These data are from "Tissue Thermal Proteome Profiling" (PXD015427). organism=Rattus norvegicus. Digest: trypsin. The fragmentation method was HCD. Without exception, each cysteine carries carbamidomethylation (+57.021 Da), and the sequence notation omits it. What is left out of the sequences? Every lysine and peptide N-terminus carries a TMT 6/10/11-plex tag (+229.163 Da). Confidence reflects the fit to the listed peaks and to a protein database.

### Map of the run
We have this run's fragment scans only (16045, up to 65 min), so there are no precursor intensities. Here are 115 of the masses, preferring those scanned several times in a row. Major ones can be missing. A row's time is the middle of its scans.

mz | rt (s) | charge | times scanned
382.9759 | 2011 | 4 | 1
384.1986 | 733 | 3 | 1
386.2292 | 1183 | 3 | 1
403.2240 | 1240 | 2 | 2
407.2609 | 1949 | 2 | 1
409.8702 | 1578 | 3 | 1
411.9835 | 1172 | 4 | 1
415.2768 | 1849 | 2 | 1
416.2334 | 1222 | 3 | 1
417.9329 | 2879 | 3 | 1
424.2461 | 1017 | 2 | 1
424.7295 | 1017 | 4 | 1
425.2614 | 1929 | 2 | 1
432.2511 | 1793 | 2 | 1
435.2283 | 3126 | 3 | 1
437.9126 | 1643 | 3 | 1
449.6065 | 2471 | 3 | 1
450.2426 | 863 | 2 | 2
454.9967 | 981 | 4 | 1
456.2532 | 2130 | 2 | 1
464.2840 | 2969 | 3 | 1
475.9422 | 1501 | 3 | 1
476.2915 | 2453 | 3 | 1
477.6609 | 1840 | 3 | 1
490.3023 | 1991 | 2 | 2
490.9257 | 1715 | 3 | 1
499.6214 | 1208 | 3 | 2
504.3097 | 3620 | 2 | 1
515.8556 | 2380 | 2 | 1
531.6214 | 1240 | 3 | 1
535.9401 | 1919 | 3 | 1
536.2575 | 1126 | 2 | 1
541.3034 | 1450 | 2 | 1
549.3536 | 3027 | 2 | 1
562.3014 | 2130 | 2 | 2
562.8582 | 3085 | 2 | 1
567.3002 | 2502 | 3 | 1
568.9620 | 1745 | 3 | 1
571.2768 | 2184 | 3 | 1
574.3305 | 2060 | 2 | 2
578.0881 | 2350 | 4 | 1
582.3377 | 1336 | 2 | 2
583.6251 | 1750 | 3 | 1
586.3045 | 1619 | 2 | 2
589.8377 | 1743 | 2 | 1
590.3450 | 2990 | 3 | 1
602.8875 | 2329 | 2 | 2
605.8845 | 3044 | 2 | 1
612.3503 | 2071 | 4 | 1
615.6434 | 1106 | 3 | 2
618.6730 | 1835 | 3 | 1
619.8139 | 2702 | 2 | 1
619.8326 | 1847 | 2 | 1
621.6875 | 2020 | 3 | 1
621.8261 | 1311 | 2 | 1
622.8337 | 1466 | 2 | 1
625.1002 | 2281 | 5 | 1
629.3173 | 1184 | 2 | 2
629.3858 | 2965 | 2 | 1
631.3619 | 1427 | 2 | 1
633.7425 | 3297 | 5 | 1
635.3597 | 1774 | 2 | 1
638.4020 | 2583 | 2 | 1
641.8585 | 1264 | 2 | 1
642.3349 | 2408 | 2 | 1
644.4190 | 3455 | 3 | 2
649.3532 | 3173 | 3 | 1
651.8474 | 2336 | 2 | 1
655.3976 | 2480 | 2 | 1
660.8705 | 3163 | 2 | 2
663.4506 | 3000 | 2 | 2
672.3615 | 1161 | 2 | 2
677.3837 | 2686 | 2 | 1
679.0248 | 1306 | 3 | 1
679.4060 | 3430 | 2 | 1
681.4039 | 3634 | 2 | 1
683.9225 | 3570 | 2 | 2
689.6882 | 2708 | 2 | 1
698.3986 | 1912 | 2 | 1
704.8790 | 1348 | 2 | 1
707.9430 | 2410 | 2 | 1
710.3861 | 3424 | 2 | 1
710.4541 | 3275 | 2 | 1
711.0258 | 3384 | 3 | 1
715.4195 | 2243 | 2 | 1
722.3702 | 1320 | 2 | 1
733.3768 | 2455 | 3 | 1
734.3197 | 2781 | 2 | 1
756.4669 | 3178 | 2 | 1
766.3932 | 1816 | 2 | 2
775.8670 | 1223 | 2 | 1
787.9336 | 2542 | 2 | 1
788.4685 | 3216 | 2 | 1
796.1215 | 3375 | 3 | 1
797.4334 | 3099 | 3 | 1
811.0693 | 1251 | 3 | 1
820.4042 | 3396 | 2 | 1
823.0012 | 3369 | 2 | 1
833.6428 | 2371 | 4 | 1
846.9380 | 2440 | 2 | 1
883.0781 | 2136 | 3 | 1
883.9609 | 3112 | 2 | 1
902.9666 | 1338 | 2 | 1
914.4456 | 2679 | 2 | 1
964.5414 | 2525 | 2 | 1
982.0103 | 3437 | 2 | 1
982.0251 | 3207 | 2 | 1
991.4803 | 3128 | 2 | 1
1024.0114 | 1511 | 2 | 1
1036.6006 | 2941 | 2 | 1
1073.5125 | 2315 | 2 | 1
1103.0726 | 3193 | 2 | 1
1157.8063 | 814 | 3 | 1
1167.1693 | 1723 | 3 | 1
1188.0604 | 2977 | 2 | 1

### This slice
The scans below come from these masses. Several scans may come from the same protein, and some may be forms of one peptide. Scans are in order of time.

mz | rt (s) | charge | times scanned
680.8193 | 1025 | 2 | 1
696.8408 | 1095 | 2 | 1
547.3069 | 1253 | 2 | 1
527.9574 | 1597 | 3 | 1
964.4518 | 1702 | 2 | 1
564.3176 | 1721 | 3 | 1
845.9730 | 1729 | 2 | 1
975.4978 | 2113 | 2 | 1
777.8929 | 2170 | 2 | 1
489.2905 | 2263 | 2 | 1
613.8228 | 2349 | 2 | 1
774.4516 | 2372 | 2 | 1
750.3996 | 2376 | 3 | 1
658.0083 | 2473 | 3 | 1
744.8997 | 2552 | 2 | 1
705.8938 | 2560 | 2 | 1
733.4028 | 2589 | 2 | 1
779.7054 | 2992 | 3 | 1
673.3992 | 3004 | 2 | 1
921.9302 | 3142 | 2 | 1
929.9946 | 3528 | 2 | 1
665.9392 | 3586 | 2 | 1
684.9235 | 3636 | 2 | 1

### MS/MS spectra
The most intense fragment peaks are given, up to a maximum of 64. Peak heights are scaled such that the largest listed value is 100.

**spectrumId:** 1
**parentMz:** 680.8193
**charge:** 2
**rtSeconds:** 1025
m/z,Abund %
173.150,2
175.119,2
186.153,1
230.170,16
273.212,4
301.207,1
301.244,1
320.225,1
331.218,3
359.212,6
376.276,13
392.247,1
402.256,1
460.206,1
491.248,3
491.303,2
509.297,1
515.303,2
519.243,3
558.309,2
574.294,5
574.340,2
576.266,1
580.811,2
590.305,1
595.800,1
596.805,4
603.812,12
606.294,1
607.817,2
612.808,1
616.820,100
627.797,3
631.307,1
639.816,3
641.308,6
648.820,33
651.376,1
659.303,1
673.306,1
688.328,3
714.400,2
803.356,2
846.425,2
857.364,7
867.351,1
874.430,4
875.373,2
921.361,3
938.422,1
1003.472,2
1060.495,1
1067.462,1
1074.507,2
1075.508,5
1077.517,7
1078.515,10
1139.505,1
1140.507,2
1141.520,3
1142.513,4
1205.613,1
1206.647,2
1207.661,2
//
Fragment matches: 648.820 = precursor-CH4SO^2 | 230.170 = whole tag | 376.276 = y1 | 359.212 = b1 | 331.218 = a1 | 519.243 = b2 | 921.361 = b6-CH4SO | 491.248 = a2 | 491.303 = y2 | 574.340 = y3-CH4SO | 659.303 = b4-CH4SO | 576.266 = b3 | 938.422 = y6-CH4SO
Leading candidate: ECGM(ox)M(ox)DK (90%)
Protein: Phosducin-like protein (Pdcl, Q63737)

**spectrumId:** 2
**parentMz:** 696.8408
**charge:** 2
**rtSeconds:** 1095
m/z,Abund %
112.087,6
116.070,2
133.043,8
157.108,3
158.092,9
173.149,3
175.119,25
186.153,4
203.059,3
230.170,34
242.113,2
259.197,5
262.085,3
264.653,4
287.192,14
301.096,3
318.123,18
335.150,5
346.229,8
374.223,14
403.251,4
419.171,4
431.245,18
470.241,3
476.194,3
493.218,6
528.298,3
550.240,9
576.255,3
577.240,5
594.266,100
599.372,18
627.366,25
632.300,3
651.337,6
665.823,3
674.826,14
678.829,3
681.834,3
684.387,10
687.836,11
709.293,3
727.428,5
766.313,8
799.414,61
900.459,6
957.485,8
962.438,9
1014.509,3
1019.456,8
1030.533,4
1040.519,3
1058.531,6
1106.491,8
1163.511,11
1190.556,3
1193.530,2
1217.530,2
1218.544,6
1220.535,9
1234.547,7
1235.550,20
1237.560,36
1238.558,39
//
Fragment matches: 594.266 = y5 | 799.414 = b7 | 230.170 = whole tag | 175.119 = y1 | 627.366 = b5 | 431.245 = b3 | 318.123 = y2-NH3 | 599.372 = a5 | 287.192 = b1 | 374.223 = b2 | 687.836 = precursor-H2O^2 | 684.387 = b6 | 962.438 = y9 | 158.092 = y1-NH3 | 1019.456 = y10 | 346.229 = a2 | 1106.491 = y11 | 957.485 = b9 | 766.313 = y7 | 133.043 = immonium C(cam) | 1058.531 = b10 | 493.218 = y4 | 112.087 = immonium R-NH3 | 900.459 = b8 | 259.197 = a1 | 335.150 = y2 | 577.240 = y5-NH3 | 419.171 = y3-NH3 | 403.251 = a3 | 1030.533 = a10 | 709.293 = y6 | 476.194 = y4-NH3 | 528.298 = b4 | 1040.519 = b10-H2O | 262.085 = TC internal | 157.108 = y1-H2O | 576.255 = y5-H2O | 242.113 = SGP internal
Leading candidate: GSGPVGDTGTCR (99%)
Protein: Ubiquitin carboxyl-terminal hydrolase (Mindy2, A0ABK0M6W4)

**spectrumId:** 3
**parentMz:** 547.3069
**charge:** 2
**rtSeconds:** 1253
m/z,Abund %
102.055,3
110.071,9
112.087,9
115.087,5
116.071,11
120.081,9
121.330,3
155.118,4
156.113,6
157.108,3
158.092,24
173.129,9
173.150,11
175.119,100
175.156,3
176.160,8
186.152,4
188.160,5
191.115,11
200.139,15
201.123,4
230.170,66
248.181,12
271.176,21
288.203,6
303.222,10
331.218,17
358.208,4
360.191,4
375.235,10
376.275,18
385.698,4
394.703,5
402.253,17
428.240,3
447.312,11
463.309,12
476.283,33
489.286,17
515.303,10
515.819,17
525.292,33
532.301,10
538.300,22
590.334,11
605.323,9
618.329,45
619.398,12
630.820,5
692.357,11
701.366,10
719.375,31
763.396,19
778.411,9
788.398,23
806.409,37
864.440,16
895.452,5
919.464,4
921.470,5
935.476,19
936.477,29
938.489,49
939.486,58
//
Fragment matches: 175.119 = y1 | 230.170 = whole tag | 618.329 = b4 | 806.409 = b6 | 476.283 = y4 | 719.375 = b5 | 158.092 = y1-NH3 | 788.398 = b6-H2O | 538.300 = precursor-H2O^2 | 271.176 = y2-NH3 | 763.396 = y7 | 331.218 = b1 | 489.286 = b3 | 402.253 = b2 | 692.357 = y6 | 590.334 = a4 | 375.235 = y3 | 701.366 = b5-H2O | 303.222 = a1 | 778.411 = a6 | 173.129 = SL-CO internal | 605.323 = y5 | 112.087 = immonium R-NH3 | 288.203 = y2 | 201.123 = SL internal | 358.208 = y3-NH3 | 102.055 = immonium E | 157.108 = y1-H2O
Leading candidate: TASETSLR (99%)
Protein: Sidekick cell adhesion molecule 1 (Sdk1, A0A8I6A427)

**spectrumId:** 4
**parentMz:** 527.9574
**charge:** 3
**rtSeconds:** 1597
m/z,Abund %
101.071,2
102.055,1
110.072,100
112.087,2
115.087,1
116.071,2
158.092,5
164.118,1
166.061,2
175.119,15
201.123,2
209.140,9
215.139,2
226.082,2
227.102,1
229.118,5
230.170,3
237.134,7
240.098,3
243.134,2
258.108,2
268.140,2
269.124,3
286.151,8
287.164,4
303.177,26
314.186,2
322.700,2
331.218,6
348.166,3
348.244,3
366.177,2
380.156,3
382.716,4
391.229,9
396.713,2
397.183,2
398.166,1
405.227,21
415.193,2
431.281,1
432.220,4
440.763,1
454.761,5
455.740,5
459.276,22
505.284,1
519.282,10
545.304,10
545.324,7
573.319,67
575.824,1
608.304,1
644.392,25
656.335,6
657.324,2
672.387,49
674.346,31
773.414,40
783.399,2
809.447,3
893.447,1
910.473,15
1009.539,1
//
Fragment matches: 110.072 = immonium H | 573.319 = b3 | 672.387 = b4 | 773.414 = y6 | 674.346 = y5 | 303.177 = y2 | 644.392 = a4 | 459.276 = b2 | 405.227 = b5^2 | 910.473 = y7 | 175.119 = y1 | 519.282 = b7^2 | 545.304 = y4 | 209.140 = VH-CO internal | 286.151 = y2-NH3 | 237.134 = VH internal | 545.324 = a3 | 331.218 = b1 | 656.335 = y5-H2O | 454.761 = b6^2 | 455.740 = y7^2 | 158.092 = y1-NH3 | 229.118 = VE internal | 432.220 = y3 | 230.170 = whole tag | 809.447 = b5 | 348.166 = HVE-H2O internal | 240.098 = EQ-H2O internal | 112.087 = immonium R-NH3 | 243.134 = EI internal | 366.177 = HVE internal | 215.139 = EI-CO internal | 101.071 = immonium Q | 415.193 = y3-NH3 | 258.108 = EQ internal | 201.123 = VE-CO internal | 396.713 = b5-NH3^2 | 657.324 = y5-NH3 | 893.447 = y7-NH3 | 102.055 = immonium E | 431.281 = a2 | 1009.539 = y8 | 575.824 = b8^2
Leading candidate: TQNVHVEIEQR (99%)
Protein: Myosin phosphatase Rho-interacting protein (Mprip, Q9ERE6)

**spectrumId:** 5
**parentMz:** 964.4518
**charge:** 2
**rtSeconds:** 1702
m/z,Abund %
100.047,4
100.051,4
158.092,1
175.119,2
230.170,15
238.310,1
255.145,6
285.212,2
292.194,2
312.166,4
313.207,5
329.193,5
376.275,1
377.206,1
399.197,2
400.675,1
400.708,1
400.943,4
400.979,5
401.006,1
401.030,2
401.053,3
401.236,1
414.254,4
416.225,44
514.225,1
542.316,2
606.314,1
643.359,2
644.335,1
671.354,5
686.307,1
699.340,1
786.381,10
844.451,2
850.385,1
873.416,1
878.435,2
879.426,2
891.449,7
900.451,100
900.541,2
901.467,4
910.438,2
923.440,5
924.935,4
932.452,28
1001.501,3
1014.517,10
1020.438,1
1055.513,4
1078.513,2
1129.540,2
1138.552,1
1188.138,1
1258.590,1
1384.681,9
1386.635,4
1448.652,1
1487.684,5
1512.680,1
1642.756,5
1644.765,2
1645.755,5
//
Fragment matches: 416.225 = y4 | 932.452 = precursor-CH4SO^2 | 230.170 = whole tag | 786.381 = b5-CH4SO | 1014.517 = y10-CH4SO | 255.145 = y2-NH3 | 671.354 = b4-CH4SO | 329.193 = y3 | 312.166 = y3-NH3 | 414.254 = b2-CH4SO | 542.316 = b3-CH4SO | 399.197 = y4-NH3 | 1129.540 = y11-CH4SO | 1078.513 = y10 | 844.451 = y8 | 175.119 = y1 | 644.335 = y6 | 850.385 = b5 | 158.092 = y1-NH3 | 377.206 = b1 | 873.416 = b6-CH4SO | 514.225 = y5-NH3 | 606.314 = b3 | 1258.590 = y12-CH4SO | 1512.680 = b11
Leading candidate: M(ox)TQEDSM(ox)VTLDSGPR (99%)
Protein: RCG31800 (C8h19orf38, A6JNS9)

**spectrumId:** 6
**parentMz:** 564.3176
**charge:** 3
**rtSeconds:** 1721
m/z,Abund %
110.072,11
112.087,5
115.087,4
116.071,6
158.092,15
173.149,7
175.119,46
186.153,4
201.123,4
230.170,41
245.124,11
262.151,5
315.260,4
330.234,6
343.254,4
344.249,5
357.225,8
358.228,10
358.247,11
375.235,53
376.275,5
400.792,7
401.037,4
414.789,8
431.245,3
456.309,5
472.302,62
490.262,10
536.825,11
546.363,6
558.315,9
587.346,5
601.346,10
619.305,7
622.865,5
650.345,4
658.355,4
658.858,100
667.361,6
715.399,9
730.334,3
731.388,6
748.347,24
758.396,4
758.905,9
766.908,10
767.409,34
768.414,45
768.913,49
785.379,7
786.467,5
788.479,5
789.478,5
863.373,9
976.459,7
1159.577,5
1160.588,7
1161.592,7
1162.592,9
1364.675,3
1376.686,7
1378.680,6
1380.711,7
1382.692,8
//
Fragment matches: 658.858 = b7^2 | 472.302 = b4^2 | 375.235 = y3 | 175.119 = y1 | 230.170 = whole tag | 748.347 = y6 | 158.092 = y1-NH3 | 358.247 = b2^2 | 536.825 = b5^2 | 245.124 = y2-NH3 | 601.346 = b6^2 | 358.228 = b1 | 490.262 = y4 | 715.399 = b8^2 | 558.315 = precursor-H2O^3 | 863.373 = y7 | 414.789 = b3^2 | 357.225 = y3-H2O | 976.459 = y8 | 619.305 = y5 | 667.361 = y9^2 | 330.234 = a1 | 262.151 = y2 | 112.087 = immonium R-NH3 | 658.355 = y9-H2O^2 | 650.345 = b7-NH3^2 | 201.123 = LS internal | 730.334 = y6-H2O
Leading candidate: QKIDEEDLSR (99%)
Protein: Laccase domain containing 1 (Lacc1, A0ABK0LVZ9)

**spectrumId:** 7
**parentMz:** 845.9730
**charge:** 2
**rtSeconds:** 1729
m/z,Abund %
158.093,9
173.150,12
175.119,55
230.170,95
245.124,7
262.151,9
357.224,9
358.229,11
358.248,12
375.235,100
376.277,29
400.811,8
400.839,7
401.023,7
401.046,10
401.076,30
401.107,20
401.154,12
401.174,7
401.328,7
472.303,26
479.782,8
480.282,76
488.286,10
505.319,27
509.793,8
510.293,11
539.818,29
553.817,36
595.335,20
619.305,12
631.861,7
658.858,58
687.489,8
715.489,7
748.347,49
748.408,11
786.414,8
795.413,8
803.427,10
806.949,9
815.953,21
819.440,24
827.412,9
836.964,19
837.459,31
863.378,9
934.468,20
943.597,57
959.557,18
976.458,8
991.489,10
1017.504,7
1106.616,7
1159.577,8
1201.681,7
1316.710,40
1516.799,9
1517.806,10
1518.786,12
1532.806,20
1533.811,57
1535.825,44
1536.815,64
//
The same neutral mass as scan 6, in a different charge state and at about the same time. Shared peaks include scan 6's b7^2, y1, y2, y3, y5, y6, y7 and y8.
Fragment matches: 375.235 = y3 | 230.170 = whole tag | 658.858 = b7^2 | 943.597 = b4 | 175.119 = y1 | 748.347 = y6 | 1316.710 = b7 | 837.459 = precursor-NH3^2 | 836.964 = precursor-H2O^2 | 619.305 = y5 | 358.229 = b1 | 262.151 = y2 | 863.378 = y7 | 158.093 = y1-NH3 | 357.224 = y3-H2O | 687.489 = a2 | 976.458 = y8 | 715.489 = b2 | 245.124 = y2-NH3 | 1201.681 = b6
Leading candidate: QKIDEEDLSR (99%)
Protein: Laccase domain containing 1 (Lacc1, A0ABK0LVZ9)

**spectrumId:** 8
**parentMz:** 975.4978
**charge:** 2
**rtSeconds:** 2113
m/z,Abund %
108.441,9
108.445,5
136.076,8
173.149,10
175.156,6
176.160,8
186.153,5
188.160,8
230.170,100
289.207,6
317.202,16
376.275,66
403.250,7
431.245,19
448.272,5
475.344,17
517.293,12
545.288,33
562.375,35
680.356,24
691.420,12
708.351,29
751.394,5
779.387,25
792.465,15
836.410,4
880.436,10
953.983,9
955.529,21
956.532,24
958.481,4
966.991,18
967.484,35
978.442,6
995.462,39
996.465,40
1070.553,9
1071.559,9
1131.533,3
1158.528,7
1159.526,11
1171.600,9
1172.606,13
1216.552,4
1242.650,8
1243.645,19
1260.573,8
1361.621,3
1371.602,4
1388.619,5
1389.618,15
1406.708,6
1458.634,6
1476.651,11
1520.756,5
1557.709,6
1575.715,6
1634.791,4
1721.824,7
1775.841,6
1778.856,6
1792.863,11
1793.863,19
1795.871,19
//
Fragment matches: 230.170 = whole tag | 376.275 = y1 | 996.465 = b7 M+1 | 995.462 = b7 | 562.375 = y3 | 967.484 = precursor-NH3^2 M+1 | 545.288 = b3 | 708.351 = b4 | 779.387 = b5 | 956.532 = y6 M+1 | 680.356 = a4 | 955.529 = y6 | 431.245 = b2 | 966.991 = precursor-NH3^2 | 475.344 = y2 | 317.202 = b1 | 792.465 = y5 | 517.293 = a3 | 691.420 = y4 | 880.436 = b6 | 1071.559 = y7 M+1 | 1171.600 = y8 | 1070.553 = y7 | 136.076 = immonium Y | 1242.650 = y9 | 403.250 = a2 | 1158.528 = b8 | 1458.634 = b11-NH3 | 978.442 = b7-NH3 | 289.207 = a1 | 751.394 = a5 | 1388.619 = b10
Leading candidate: SNNYATDYTESVK (99%)
Protein: Ig-like domain-containing protein (A0ABK0L8V9)

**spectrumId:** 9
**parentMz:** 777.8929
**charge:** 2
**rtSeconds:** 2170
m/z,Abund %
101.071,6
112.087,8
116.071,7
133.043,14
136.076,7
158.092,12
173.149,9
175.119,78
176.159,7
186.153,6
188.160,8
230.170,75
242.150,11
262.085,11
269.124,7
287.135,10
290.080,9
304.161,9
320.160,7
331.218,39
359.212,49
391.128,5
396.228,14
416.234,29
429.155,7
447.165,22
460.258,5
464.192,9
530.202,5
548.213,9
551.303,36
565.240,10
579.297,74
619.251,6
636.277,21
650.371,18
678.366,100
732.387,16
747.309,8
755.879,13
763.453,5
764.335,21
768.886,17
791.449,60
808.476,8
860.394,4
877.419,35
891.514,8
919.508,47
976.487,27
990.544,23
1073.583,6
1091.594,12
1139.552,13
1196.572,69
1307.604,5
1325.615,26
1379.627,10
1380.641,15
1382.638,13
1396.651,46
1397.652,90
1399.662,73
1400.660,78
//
Fragment matches: 678.366 = b4 | 175.119 = y1 | 230.170 = whole tag | 579.297 = b3 | 1196.572 = y10 | 791.449 = b5 | 359.212 = b1 | 919.508 = b6 | 331.218 = a1 | 551.303 = a3 | 877.419 = y7 | 416.234 = b2 | 976.487 = y8 | 990.544 = b7 | 447.165 = y3-NH3 | 636.277 = y5 | 764.335 = y6 | 650.371 = a4 | 768.886 = precursor-H2O^2 | 133.043 = immonium C(cam) | 1139.552 = y9 | 158.092 = y1-NH3 | 1091.594 = b8 | 262.085 = TC internal | 242.150 = LQ internal | 287.135 = y2-NH3 | 565.240 = y4 | 290.080 = CE internal | 548.213 = y4-NH3 | 304.161 = y2 | 464.192 = y3 | 747.309 = y6-NH3 | 112.087 = immonium R-NH3 | 891.514 = a6 | 320.160 = GYV internal | 136.076 = immonium Y | 101.071 = immonium Q | 619.251 = y5-NH3 | 1073.583 = b8-H2O | 763.453 = a5 | 391.128 = TCE internal | 860.394 = y7-NH3
Leading candidate: EGYVLQATCER (99%)
Protein: Myosin phosphatase Rho-interacting protein (Mprip, Q9ERE6)

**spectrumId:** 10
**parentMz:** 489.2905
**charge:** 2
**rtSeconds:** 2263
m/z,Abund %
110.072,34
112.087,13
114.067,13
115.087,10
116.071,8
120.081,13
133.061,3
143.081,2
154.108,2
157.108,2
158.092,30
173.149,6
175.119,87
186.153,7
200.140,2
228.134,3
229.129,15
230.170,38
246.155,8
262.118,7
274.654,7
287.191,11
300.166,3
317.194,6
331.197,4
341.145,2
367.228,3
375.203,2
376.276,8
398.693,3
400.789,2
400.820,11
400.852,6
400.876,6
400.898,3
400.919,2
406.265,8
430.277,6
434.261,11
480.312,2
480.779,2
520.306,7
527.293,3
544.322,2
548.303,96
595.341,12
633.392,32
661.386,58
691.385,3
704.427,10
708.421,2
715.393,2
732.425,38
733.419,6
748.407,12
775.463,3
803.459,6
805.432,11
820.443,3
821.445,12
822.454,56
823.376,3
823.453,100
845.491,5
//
Fragment matches: 548.303 = b3 | 175.119 = y1 | 661.386 = b4 | 732.425 = b5 | 230.170 = whole tag | 633.392 = a4 | 158.092 = y1-NH3 | 229.129 = y2-NH3 | 120.081 = immonium F | 112.087 = immonium R-NH3 | 287.191 = b1 | 434.261 = b2 | 704.427 = a5 | 115.087 = AA-CO internal | 246.155 = y2 | 406.265 = a2 | 520.306 = a3 | 262.118 = FN internal | 430.277 = y4 | 803.459 = b6 | 317.194 = y3 | 300.166 = y3-NH3 | 691.385 = y6 | 527.293 = y5-NH3 | 775.463 = a6 | 228.134 = NL internal | 544.322 = y5 | 157.108 = y1-H2O | 480.779 = precursor-NH3^2 | 375.203 = FNL internal | 715.393 = b5-NH3 | 200.140 = NL-CO internal | 143.081 = AA internal
Leading candidate: GFNLAAR (99%)
Protein: Ganglioside-induced differentiation-associated-protein 2 (Gdap2, Q66H63)

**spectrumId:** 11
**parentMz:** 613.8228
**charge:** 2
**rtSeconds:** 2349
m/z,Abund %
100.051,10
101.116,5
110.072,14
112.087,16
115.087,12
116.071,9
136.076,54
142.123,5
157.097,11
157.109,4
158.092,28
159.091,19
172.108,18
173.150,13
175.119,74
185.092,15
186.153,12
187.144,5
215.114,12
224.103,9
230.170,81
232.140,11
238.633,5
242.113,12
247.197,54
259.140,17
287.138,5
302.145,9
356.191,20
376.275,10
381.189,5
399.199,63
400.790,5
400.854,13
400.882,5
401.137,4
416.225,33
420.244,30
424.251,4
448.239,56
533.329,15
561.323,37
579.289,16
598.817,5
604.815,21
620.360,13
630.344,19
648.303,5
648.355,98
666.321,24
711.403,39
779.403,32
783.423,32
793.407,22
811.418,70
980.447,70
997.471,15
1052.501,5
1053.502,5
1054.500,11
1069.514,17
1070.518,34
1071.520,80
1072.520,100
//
Fragment matches: 648.355 = b3 | 230.170 = whole tag | 175.119 = y1 | 811.418 = b4 | 399.199 = y4-NH3 | 448.239 = b1 | 136.076 = immonium Y | 561.323 = b2 | 416.225 = y4 | 779.403 = y7 | 783.423 = a4 | 420.244 = a1 | 158.092 = y1-NH3 | 666.321 = y6 | 793.407 = b4-H2O | 604.815 = precursor-H2O^2 | 159.091 = immonium W | 630.344 = b3-H2O | 112.087 = immonium R-NH3 | 579.289 = y5 | 185.092 = PS internal | 533.329 = a2 | 620.360 = a3 | 242.113 = PSG internal | 215.114 = y2-NH3 | 157.097 = PS-CO internal | 232.140 = y2 | 302.145 = y3-NH3 | 224.103 = PSG-H2O internal | 157.109 = y1-H2O
Leading candidate: W(diox)LSYPSGR (90%)
Protein: Probable E3 ubiquitin-protein ligase HERC4 (Herc4, Q5PQN1)

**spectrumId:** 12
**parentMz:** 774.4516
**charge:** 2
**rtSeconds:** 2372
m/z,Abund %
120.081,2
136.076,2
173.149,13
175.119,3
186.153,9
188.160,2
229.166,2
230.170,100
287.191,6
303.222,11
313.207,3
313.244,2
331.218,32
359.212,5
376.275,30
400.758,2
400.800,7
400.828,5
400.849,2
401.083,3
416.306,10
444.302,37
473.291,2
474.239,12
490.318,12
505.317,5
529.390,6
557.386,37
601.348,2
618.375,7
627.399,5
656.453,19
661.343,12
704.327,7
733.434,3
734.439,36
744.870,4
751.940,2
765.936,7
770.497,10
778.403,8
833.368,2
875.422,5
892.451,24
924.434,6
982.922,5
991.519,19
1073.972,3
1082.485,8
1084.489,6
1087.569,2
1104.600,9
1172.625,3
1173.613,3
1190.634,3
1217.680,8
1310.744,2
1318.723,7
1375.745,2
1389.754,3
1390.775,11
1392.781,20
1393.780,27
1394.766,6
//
Fragment matches: 230.170 = whole tag | 444.302 = b2 | 557.386 = b3 | 331.218 = b1 | 376.275 = y1 | 892.451 = y5 | 656.453 = b4 | 991.519 = y6 | 490.318 = y2 | 303.222 = a1 | 770.497 = b5 | 416.306 = a2 | 1104.600 = y7 | 778.403 = y4 | 1217.680 = y8 | 765.936 = precursor-NH3^2 | 618.375 = y3 | 529.390 = a3 | 875.422 = y5-NH3 | 1172.625 = b8 | 1087.569 = y7-NH3 | 473.291 = y2-NH3 | 601.348 = y3-NH3
Leading candidate: TLLVNCQNK (99%)
Protein: TBC1 domain family, member 15 (Tbc1d15, F7EZ89)

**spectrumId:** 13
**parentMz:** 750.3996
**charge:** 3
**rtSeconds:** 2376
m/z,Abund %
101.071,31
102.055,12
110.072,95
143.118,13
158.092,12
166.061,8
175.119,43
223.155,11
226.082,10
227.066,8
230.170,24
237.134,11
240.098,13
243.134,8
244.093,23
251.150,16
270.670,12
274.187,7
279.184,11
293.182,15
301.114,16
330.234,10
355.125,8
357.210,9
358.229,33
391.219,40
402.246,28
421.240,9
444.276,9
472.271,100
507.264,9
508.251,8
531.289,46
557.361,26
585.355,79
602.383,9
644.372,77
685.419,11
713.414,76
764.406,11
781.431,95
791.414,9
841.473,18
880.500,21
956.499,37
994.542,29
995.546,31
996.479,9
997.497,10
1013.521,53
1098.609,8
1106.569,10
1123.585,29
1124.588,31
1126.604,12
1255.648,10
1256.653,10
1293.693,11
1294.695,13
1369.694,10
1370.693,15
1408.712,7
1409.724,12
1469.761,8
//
Fragment matches: 472.271 = b2 | 110.072 = immonium H | 781.431 = y6 | 585.355 = b3 | 644.372 = y5 | 713.414 = b4 | 1013.521 = b7 | 531.289 = y4 | 175.119 = y1 | 391.219 = y6^2 | 956.499 = b6 | 358.229 = b1 | 995.546 = y8 M+1 | 101.071 = immonium Q | 1124.588 = y9 M+1 | 994.542 = y8 | 1123.585 = y9 | 402.246 = y3 | 557.361 = a3 | 230.170 = whole tag | 244.093 = QD internal | 880.500 = y7 | 841.473 = b5 | 251.150 = HL internal | 301.114 = QDG internal | 1370.693 = b10 M+1 | 1294.695 = y11 M+1 | 1126.604 = b8 | 1409.724 = y12 M+1 | 102.055 = immonium E | 158.092 = y1-NH3 | 764.406 = y6-NH3 | 685.419 = a4 | 237.134 = VH internal | 1293.693 = y11 | 223.155 = HL-CO internal | 1256.653 = b9 M+1 | 1369.694 = b10 | 1255.648 = b9 | 330.234 = a1 | 444.276 = a2 | 1098.609 = a8 | 243.134 = LE internal | 508.251 = HLEQ internal | 1408.712 = y12 | 274.187 = y2
Leading candidate: QNLQQDGLENVHLEQVR (99%)
Protein: Carboxypeptidase Q (Cpq, Q6IRK9)

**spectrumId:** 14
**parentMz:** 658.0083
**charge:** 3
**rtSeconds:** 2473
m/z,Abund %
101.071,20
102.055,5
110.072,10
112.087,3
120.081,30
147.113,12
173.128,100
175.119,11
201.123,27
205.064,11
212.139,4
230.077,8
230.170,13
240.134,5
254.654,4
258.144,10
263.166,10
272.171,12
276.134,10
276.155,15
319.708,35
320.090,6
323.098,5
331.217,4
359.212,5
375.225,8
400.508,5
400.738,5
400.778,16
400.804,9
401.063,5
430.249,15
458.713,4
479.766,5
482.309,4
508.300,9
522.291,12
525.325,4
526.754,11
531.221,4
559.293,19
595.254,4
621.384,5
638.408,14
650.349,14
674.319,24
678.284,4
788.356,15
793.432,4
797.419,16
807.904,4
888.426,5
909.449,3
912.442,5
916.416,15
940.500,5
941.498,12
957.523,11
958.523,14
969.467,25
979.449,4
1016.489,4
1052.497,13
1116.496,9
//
Fragment matches: 319.708 = y5^2 | 120.081 = immonium F | 674.319 = b4 | 101.071 = immonium Q | 559.293 = b3 | 916.416 = b6 | 430.249 = b2 | 788.356 = b5 | 638.408 = y5 | 230.170 = whole tag | 272.171 = y2 | 175.119 = y1 | 957.523 = y8 | 263.166 = y4^2 | 508.300 = y4-NH3 | 940.500 = y8-NH3 | 102.055 = immonium E | 359.212 = b1 | 888.426 = a6 | 621.384 = y5-NH3 | 254.654 = y4-NH3^2 | 525.325 = y4 | 793.432 = y7-NH3 | 331.217 = a1 | 112.087 = immonium R-NH3
Leading candidate: EAEDNQVFGDLPRPR (99%)
Protein: AKT1 substrate 1 (Proline-rich) (Predicted), isoform CRA_e (Akt1s1_predicted, A6JAT0)

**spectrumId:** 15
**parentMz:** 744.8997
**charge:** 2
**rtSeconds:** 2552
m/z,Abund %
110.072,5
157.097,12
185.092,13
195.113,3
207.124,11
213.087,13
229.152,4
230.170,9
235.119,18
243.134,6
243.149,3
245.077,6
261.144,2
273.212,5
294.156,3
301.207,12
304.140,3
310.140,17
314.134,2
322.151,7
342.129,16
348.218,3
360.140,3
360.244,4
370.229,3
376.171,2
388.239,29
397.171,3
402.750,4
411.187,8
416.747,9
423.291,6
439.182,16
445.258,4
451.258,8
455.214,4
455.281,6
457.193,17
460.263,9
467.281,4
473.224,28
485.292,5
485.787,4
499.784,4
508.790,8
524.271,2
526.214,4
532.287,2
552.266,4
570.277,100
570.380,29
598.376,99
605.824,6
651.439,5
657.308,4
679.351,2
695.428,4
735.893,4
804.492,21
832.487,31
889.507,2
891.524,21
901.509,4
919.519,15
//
Fragment matches: 570.277 = y5 | 598.376 = b4 | 832.487 = b6 | 570.380 = a4 | 388.239 = b2 | 473.224 = y4 | 891.524 = a7 | 804.492 = a6 | 235.119 = PH internal | 310.140 = PPD internal | 342.129 = PDE internal | 439.182 = PPDE internal | 919.519 = b7 | 185.092 = SP internal | 213.087 = PD internal | 157.097 = SP-CO internal | 301.207 = b1 | 207.124 = PH-CO internal | 230.170 = whole tag | 416.747 = b6^2 | 460.263 = b7^2 | 508.790 = b8^2 | 451.258 = b7-H2O^2 | 322.151 = PHS internal | 243.134 = y2-H2O | 605.824 = b10-H2O^2 | 245.077 = DE internal | 110.072 = immonium H | 485.292 = b3 | 273.212 = a1 | 499.784 = b8-H2O^2 | 735.893 = precursor-H2O^2 | 901.509 = b7-H2O | 695.428 = b5 | 455.214 = y4-H2O | 445.258 = PLPH internal | 360.244 = a2 | 657.308 = y6 | 552.266 = y5-H2O | 467.281 = b3-H2O | 370.229 = b2-H2O | 304.140 = PHS-H2O internal | 195.113 = PP internal | 397.171 = SPPD internal | 261.144 = y2 | 532.287 = PLPHS internal | 679.351 = b11^2 | 376.171 = y3
Leading candidate: ASPLPHSPPDEL (99%)
Protein: Protein canopy homolog 3 (Cnpy3, G3V828)

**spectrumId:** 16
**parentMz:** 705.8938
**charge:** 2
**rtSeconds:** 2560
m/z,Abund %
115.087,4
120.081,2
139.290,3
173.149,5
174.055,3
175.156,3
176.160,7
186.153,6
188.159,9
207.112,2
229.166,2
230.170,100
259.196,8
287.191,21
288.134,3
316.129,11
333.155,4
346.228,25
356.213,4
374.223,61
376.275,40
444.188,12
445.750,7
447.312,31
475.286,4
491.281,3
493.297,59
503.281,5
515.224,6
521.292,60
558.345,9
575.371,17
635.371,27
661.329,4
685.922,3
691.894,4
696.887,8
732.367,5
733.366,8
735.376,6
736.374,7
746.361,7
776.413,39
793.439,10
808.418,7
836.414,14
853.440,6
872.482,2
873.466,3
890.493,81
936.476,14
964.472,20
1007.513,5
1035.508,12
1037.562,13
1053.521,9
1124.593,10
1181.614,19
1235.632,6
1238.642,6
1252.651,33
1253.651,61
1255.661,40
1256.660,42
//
Fragment matches: 230.170 = whole tag | 890.493 = y5 | 374.223 = b2 | 521.292 = b3 | 493.297 = a3 | 376.275 = y1 | 776.413 = y4-NH3 | 447.312 = y2 | 346.228 = a2 | 287.191 = b1 | 964.472 = b6 | 575.371 = y3 | 836.414 = b5 | 936.476 = a6 | 1037.562 = y6 | 1035.508 = b7 | 444.188 = PW(diox)Q internal | 316.129 = PW(diox) internal | 793.439 = y4 | 1124.593 = y7 | 558.345 = y3-NH3 | 259.196 = a1 | 696.887 = precursor-H2O^2 | 808.418 = a5 | 445.750 = y5^2 | 515.224 = PW(diox)QA internal | 503.281 = b3-H2O | 1007.513 = a7 | 356.213 = b2-H2O | 288.134 = PW(diox)-CO internal | 873.466 = y5-NH3 | 120.081 = immonium F
Leading candidate: GSFPW(diox)QAK (90%)
Protein: Haptoglobin (Hp, P06866)

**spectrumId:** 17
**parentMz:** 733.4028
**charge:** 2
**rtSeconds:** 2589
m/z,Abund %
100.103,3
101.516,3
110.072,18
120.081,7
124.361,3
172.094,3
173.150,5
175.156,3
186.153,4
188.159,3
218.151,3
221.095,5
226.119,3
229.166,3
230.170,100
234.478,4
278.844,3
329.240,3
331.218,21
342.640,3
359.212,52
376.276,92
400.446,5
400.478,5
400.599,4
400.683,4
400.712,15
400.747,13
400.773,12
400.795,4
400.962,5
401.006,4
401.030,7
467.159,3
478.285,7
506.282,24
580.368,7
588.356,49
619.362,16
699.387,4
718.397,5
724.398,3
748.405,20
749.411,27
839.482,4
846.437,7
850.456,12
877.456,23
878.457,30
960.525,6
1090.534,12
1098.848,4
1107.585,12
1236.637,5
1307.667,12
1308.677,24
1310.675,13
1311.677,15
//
Fragment matches: 230.170 = whole tag | 376.276 = y1 | 359.212 = b1 | 588.356 = y3 | 878.457 = b5 M+1 | 749.411 = b4 M+1 | 506.282 = b2 | 877.456 = b5 | 331.218 = a1 | 748.405 = b4 | 619.362 = b3 | 846.437 = y5 | 120.081 = immonium F | 478.285 = a2 | 699.387 = y4-H2O | 724.398 = precursor-NH3^2
Leading candidate: EFLEEPDK selected as M+1 (98%)
Protein: Similar to chromosome 13 open reading frame 7 (Predicted) (Obi1, A6HUB2)

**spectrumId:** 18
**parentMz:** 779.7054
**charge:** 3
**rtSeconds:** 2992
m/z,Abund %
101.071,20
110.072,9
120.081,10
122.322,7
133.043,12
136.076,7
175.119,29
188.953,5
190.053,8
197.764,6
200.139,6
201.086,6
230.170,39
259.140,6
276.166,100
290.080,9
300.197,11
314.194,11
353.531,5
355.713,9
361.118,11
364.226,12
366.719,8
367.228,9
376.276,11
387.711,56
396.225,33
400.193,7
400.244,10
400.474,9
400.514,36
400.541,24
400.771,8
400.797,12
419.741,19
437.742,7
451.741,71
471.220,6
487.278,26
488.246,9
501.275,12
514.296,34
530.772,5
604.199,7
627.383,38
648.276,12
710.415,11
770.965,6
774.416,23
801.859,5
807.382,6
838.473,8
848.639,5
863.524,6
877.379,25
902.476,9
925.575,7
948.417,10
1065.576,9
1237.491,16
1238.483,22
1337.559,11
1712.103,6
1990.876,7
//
Fragment matches: 276.166 = y2 | 451.741 = b5^2 | 387.711 = b4^2 | 230.170 = whole tag | 627.383 = b3 | 514.296 = b2 | 175.119 = y1 | 877.379 = y7 | 774.416 = b4 | 101.071 = immonium Q | 1237.491 = y10 | 501.275 = b6^2 | 648.276 = y5 | 133.043 = immonium C(cam) | 314.194 = b3^2 | 710.415 = b4-CH4SO | 361.118 = CEA internal | 948.417 = y8 | 120.081 = immonium F | 110.072 = immonium H | 488.246 = y4 | 902.476 = b5 | 367.228 = b1 | 290.080 = CE internal | 838.473 = b5-CH4SO | 471.220 = y4-NH3 | 259.140 = y2-NH3 | 201.086 = EA internal
Leading candidate: HFIM(ox)QVVCEATQCPDTR (99%)
Protein: Importin subunit beta-1 (Kpnb1, P52296)

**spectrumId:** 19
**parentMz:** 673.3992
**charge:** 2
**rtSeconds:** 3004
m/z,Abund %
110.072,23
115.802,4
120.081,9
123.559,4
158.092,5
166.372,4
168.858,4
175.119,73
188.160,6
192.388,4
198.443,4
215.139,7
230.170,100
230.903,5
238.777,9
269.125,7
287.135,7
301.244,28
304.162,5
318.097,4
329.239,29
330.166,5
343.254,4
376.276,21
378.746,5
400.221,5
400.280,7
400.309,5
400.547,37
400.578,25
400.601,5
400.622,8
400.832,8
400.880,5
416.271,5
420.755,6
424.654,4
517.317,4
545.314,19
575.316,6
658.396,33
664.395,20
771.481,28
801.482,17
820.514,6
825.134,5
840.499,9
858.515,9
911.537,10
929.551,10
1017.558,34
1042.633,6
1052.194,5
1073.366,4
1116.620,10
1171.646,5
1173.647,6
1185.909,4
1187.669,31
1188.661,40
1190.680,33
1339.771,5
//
Fragment matches: 230.170 = whole tag | 175.119 = y1 | 1017.558 = y9 | 658.396 = b4 | 329.239 = b1 | 771.481 = b5 | 301.244 = a1 | 664.395 = precursor-H2O^2 | 545.314 = b3 | 801.482 = y7 | 911.537 = b7-H2O | 929.551 = b7 | 840.499 = b6-H2O | 858.515 = b6 | 287.135 = y2-NH3 | 1042.633 = b8 | 575.316 = y5 | 416.271 = b2 | 400.221 = y3-NH3 | 158.092 = y1-NH3 | 330.166 = SEI internal | 304.162 = y2 | 517.317 = a3
Leading candidate: VSEILSALER (99%)
Protein: Elastin microfibril interfacer 1 (Emilin1, A0A8I6AGS7)

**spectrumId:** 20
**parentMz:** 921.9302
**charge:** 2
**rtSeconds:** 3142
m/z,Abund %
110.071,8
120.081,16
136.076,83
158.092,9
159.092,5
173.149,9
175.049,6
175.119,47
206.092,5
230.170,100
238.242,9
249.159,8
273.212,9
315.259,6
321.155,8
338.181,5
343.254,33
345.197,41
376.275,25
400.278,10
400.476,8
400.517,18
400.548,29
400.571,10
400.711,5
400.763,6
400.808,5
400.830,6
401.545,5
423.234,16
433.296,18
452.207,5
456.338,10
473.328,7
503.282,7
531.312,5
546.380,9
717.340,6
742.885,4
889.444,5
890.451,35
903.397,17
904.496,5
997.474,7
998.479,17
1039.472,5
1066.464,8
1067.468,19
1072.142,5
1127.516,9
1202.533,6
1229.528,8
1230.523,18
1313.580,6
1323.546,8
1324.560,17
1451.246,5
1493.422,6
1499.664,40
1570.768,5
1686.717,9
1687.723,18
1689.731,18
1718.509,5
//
Fragment matches: 230.170 = whole tag | 136.076 = immonium Y | 175.119 = y1 | 345.197 = b1 | 903.397 = b6 | 158.092 = y1-NH3 | 1066.464 = b7 | 321.155 = y2-NH3 | 1229.528 = b8 | 997.474 = y7 | 503.282 = a2 | 717.340 = b4 | 338.181 = y2 | 159.092 = immonium W
Leading candidate: DWGEEGYYYLYR (99%)
Protein: Cathepsin F (Ctsf, Q499S6)

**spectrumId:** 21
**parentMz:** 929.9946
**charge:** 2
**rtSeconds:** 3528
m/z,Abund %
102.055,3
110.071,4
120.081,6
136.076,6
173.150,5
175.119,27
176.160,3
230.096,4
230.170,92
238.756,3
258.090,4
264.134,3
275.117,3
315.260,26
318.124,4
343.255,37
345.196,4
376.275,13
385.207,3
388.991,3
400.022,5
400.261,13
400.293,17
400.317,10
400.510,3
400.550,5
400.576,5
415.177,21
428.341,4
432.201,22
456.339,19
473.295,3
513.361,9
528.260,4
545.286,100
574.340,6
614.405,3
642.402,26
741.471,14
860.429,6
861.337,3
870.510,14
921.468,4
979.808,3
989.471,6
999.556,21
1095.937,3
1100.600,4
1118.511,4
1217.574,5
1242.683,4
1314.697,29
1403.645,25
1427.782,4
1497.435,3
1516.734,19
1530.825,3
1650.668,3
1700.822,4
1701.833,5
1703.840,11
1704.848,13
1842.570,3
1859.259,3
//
Fragment matches: 545.286 = y4 | 230.170 = whole tag | 343.255 = b1 | 1314.697 = b10 | 175.119 = y1 | 315.260 = a1 | 642.402 = b4 | 1403.645 = y12 | 432.201 = y3 | 415.177 = y3-NH3 | 999.556 = b7 | 456.339 = b2 | 1516.734 = y13 | 741.471 = b5 | 870.510 = b6 | 513.361 = b3 | 860.429 = y7 | 989.471 = y8 | 1217.574 = y10 | 1100.600 = b8 | 230.096 = PC-CO internal | 528.260 = y4-NH3 | 1118.511 = y9 | 258.090 = PC internal | 318.124 = y2-NH3 | 1427.782 = b11 | 428.341 = a2 | 614.405 = a4 | 102.055 = immonium E
Leading candidate: ILGEVEETVDIPCR (99%)
Protein: Sidekick cell adhesion molecule 1 (Sdk1, A0A8I6A427)

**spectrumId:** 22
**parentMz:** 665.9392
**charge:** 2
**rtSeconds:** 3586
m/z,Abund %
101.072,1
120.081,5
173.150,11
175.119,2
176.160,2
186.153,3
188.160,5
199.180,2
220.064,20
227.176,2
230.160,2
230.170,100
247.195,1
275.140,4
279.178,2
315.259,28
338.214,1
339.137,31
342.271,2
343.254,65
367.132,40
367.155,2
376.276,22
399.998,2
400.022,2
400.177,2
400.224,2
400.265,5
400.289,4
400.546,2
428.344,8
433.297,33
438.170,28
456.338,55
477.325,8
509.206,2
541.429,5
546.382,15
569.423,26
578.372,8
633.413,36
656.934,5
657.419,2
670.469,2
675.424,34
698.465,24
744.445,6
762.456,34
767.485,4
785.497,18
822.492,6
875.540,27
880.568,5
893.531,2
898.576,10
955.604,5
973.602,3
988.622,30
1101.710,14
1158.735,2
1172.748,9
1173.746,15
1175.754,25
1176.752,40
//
Fragment matches: 230.170 = whole tag | 343.254 = b1 | 456.338 = b2 | 633.413 = y4 | 762.456 = y5 | 433.297 = y2 | 988.622 = y7 | 315.259 = a1 | 875.540 = y6 | 569.423 = b3 | 698.465 = b4 | 376.276 = y1 | 785.497 = b5 | 546.382 = y3 | 898.576 = b6 | 428.344 = a2 | 744.445 = y5-H2O | 955.604 = b7 | 541.429 = a3 | 656.934 = precursor-H2O^2 | 880.568 = b6-H2O | 767.485 = b5-H2O | 199.180 = LI-CO internal | 670.469 = a4 | 227.176 = LI internal
Leading candidate: LLIESLGK (99%)
Protein: TBC1 domain family, member 15 (Tbc1d15, F7EZ89)

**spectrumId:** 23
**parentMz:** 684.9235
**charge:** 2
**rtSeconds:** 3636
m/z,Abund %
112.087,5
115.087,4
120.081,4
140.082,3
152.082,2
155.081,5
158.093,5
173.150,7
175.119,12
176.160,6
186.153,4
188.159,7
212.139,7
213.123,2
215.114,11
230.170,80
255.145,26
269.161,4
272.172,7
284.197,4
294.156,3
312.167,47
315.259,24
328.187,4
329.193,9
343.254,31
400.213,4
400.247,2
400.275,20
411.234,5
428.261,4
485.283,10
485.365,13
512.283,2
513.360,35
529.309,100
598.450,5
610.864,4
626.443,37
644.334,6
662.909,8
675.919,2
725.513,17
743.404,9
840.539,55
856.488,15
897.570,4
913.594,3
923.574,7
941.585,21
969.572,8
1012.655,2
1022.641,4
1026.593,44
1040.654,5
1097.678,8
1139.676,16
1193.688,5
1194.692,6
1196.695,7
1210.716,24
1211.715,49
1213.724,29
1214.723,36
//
Fragment matches: 529.309 = y5 | 230.170 = whole tag | 840.539 = b6 | 312.167 = y3-NH3 | 1026.593 = y10 | 626.443 = b4 | 513.360 = b3 | 343.254 = b1 | 255.145 = y2-NH3 | 315.259 = a1 | 941.585 = b7 | 400.275 = b2 | 725.513 = b5 | 856.488 = y8 | 485.365 = a3 | 175.119 = y1 | 743.404 = y7 | 329.193 = y3 | 1097.678 = b9 | 969.572 = y9 | 272.172 = y2 | 923.574 = b7-H2O | 644.334 = y6 | 155.081 = GP internal | 158.093 = y1-NH3 | 1040.654 = b8 | 112.087 = immonium R-NH3 | 598.450 = a4 | 411.234 = y4-NH3 | 428.261 = y4 | 328.187 = LVD internal | 284.197 = GLL internal | 1022.641 = b8-H2O | 913.594 = a7 | 675.919 = precursor-H2O^2 | 1012.655 = a8 | 512.283 = y5-NH3
Leading candidate: LGLLVDTVGPR (99%)
Protein: Carboxypeptidase Q (Cpq, Q6IRK9)

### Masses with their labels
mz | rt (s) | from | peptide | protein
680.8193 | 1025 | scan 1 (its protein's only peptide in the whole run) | ECGM(ox)M(ox)DK | Pdcl (rests on one peptide)
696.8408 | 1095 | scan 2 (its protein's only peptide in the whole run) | GSGPVGDTGTCR | Mindy2 (rests on one peptide)
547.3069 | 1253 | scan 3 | TASETSLR | Sdk1
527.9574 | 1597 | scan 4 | TQNVHVEIEQR | Mprip
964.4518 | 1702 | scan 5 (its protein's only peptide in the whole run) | M(ox)TQEDSM(ox)VTLDSGPR | C8h19orf38 (rests on one peptide)
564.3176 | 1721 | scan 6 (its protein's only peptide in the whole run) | QKIDEEDLSR | Lacc1 (rests on one peptide)
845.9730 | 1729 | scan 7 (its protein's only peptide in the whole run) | QKIDEEDLSR | Lacc1 (rests on one peptide)
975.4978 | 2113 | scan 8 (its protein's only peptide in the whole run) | SNNYATDYTESVK | Ig-like domain-containing protein (A0ABK0L8V9) (rests on one peptide)
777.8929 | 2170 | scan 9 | EGYVLQATCER | Mprip
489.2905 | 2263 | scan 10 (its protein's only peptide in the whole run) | GFNLAAR | Gdap2 (rests on one peptide)
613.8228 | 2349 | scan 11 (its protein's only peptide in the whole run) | W(diox)LSYPSGR | Herc4 (rests on one peptide)
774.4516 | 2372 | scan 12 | TLLVNCQNK | Tbc1d15
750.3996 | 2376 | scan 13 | QNLQQDGLENVHLEQVR | Cpq
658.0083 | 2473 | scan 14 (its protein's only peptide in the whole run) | EAEDNQVFGDLPRPR | AKT1 substrate 1 (Proline-rich) (Predicted), isoform CRA_e (A6JAT0) (rests on one peptide)
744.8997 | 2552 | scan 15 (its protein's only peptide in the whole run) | ASPLPHSPPDEL | Cnpy3 (rests on one peptide)
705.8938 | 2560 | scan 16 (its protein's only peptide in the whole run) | GSFPW(diox)QAK | Hp (rests on one peptide)
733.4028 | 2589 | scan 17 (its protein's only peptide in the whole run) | EFLEEPDK selected as M+1 | Obi1 (rests on one peptide)
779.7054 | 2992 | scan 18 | HFIM(ox)QVVCEATQCPDTR | Kpnb1
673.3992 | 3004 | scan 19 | VSEILSALER | Emilin1
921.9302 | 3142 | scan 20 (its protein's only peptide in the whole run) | DWGEEGYYYLYR | Ctsf (rests on one peptide)
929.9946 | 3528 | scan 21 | ILGEVEETVDIPCR | Sdk1
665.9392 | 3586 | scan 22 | LLIESLGK | Tbc1d15
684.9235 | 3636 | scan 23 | LGLLVDTVGPR | Cpq

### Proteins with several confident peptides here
- Scans 3 and 21: 2 peptides of Sidekick cell adhesion molecule 1 (Sdk1, A0A8I6A427). These scans cover residues 491-504 and 1279-1286 of its 2306 residues.
- Scans 4 and 9: 2 peptides of Myosin phosphatase Rho-interacting protein (Mprip, Q9ERE6). These scans cover residues 633-643 and 720-730 of its 1029 residues.
- Scans 12 and 22: 2 peptides of TBC1 domain family, member 15 (Tbc1d15, F7EZ89). These scans cover residues 172-179 and 192-200 of its 688 residues.
- Scans 13 and 23: 2 peptides of Carboxypeptidase Q (Cpq, Q6IRK9). These scans cover residues 67-77 and 93-109 of its 472 residues.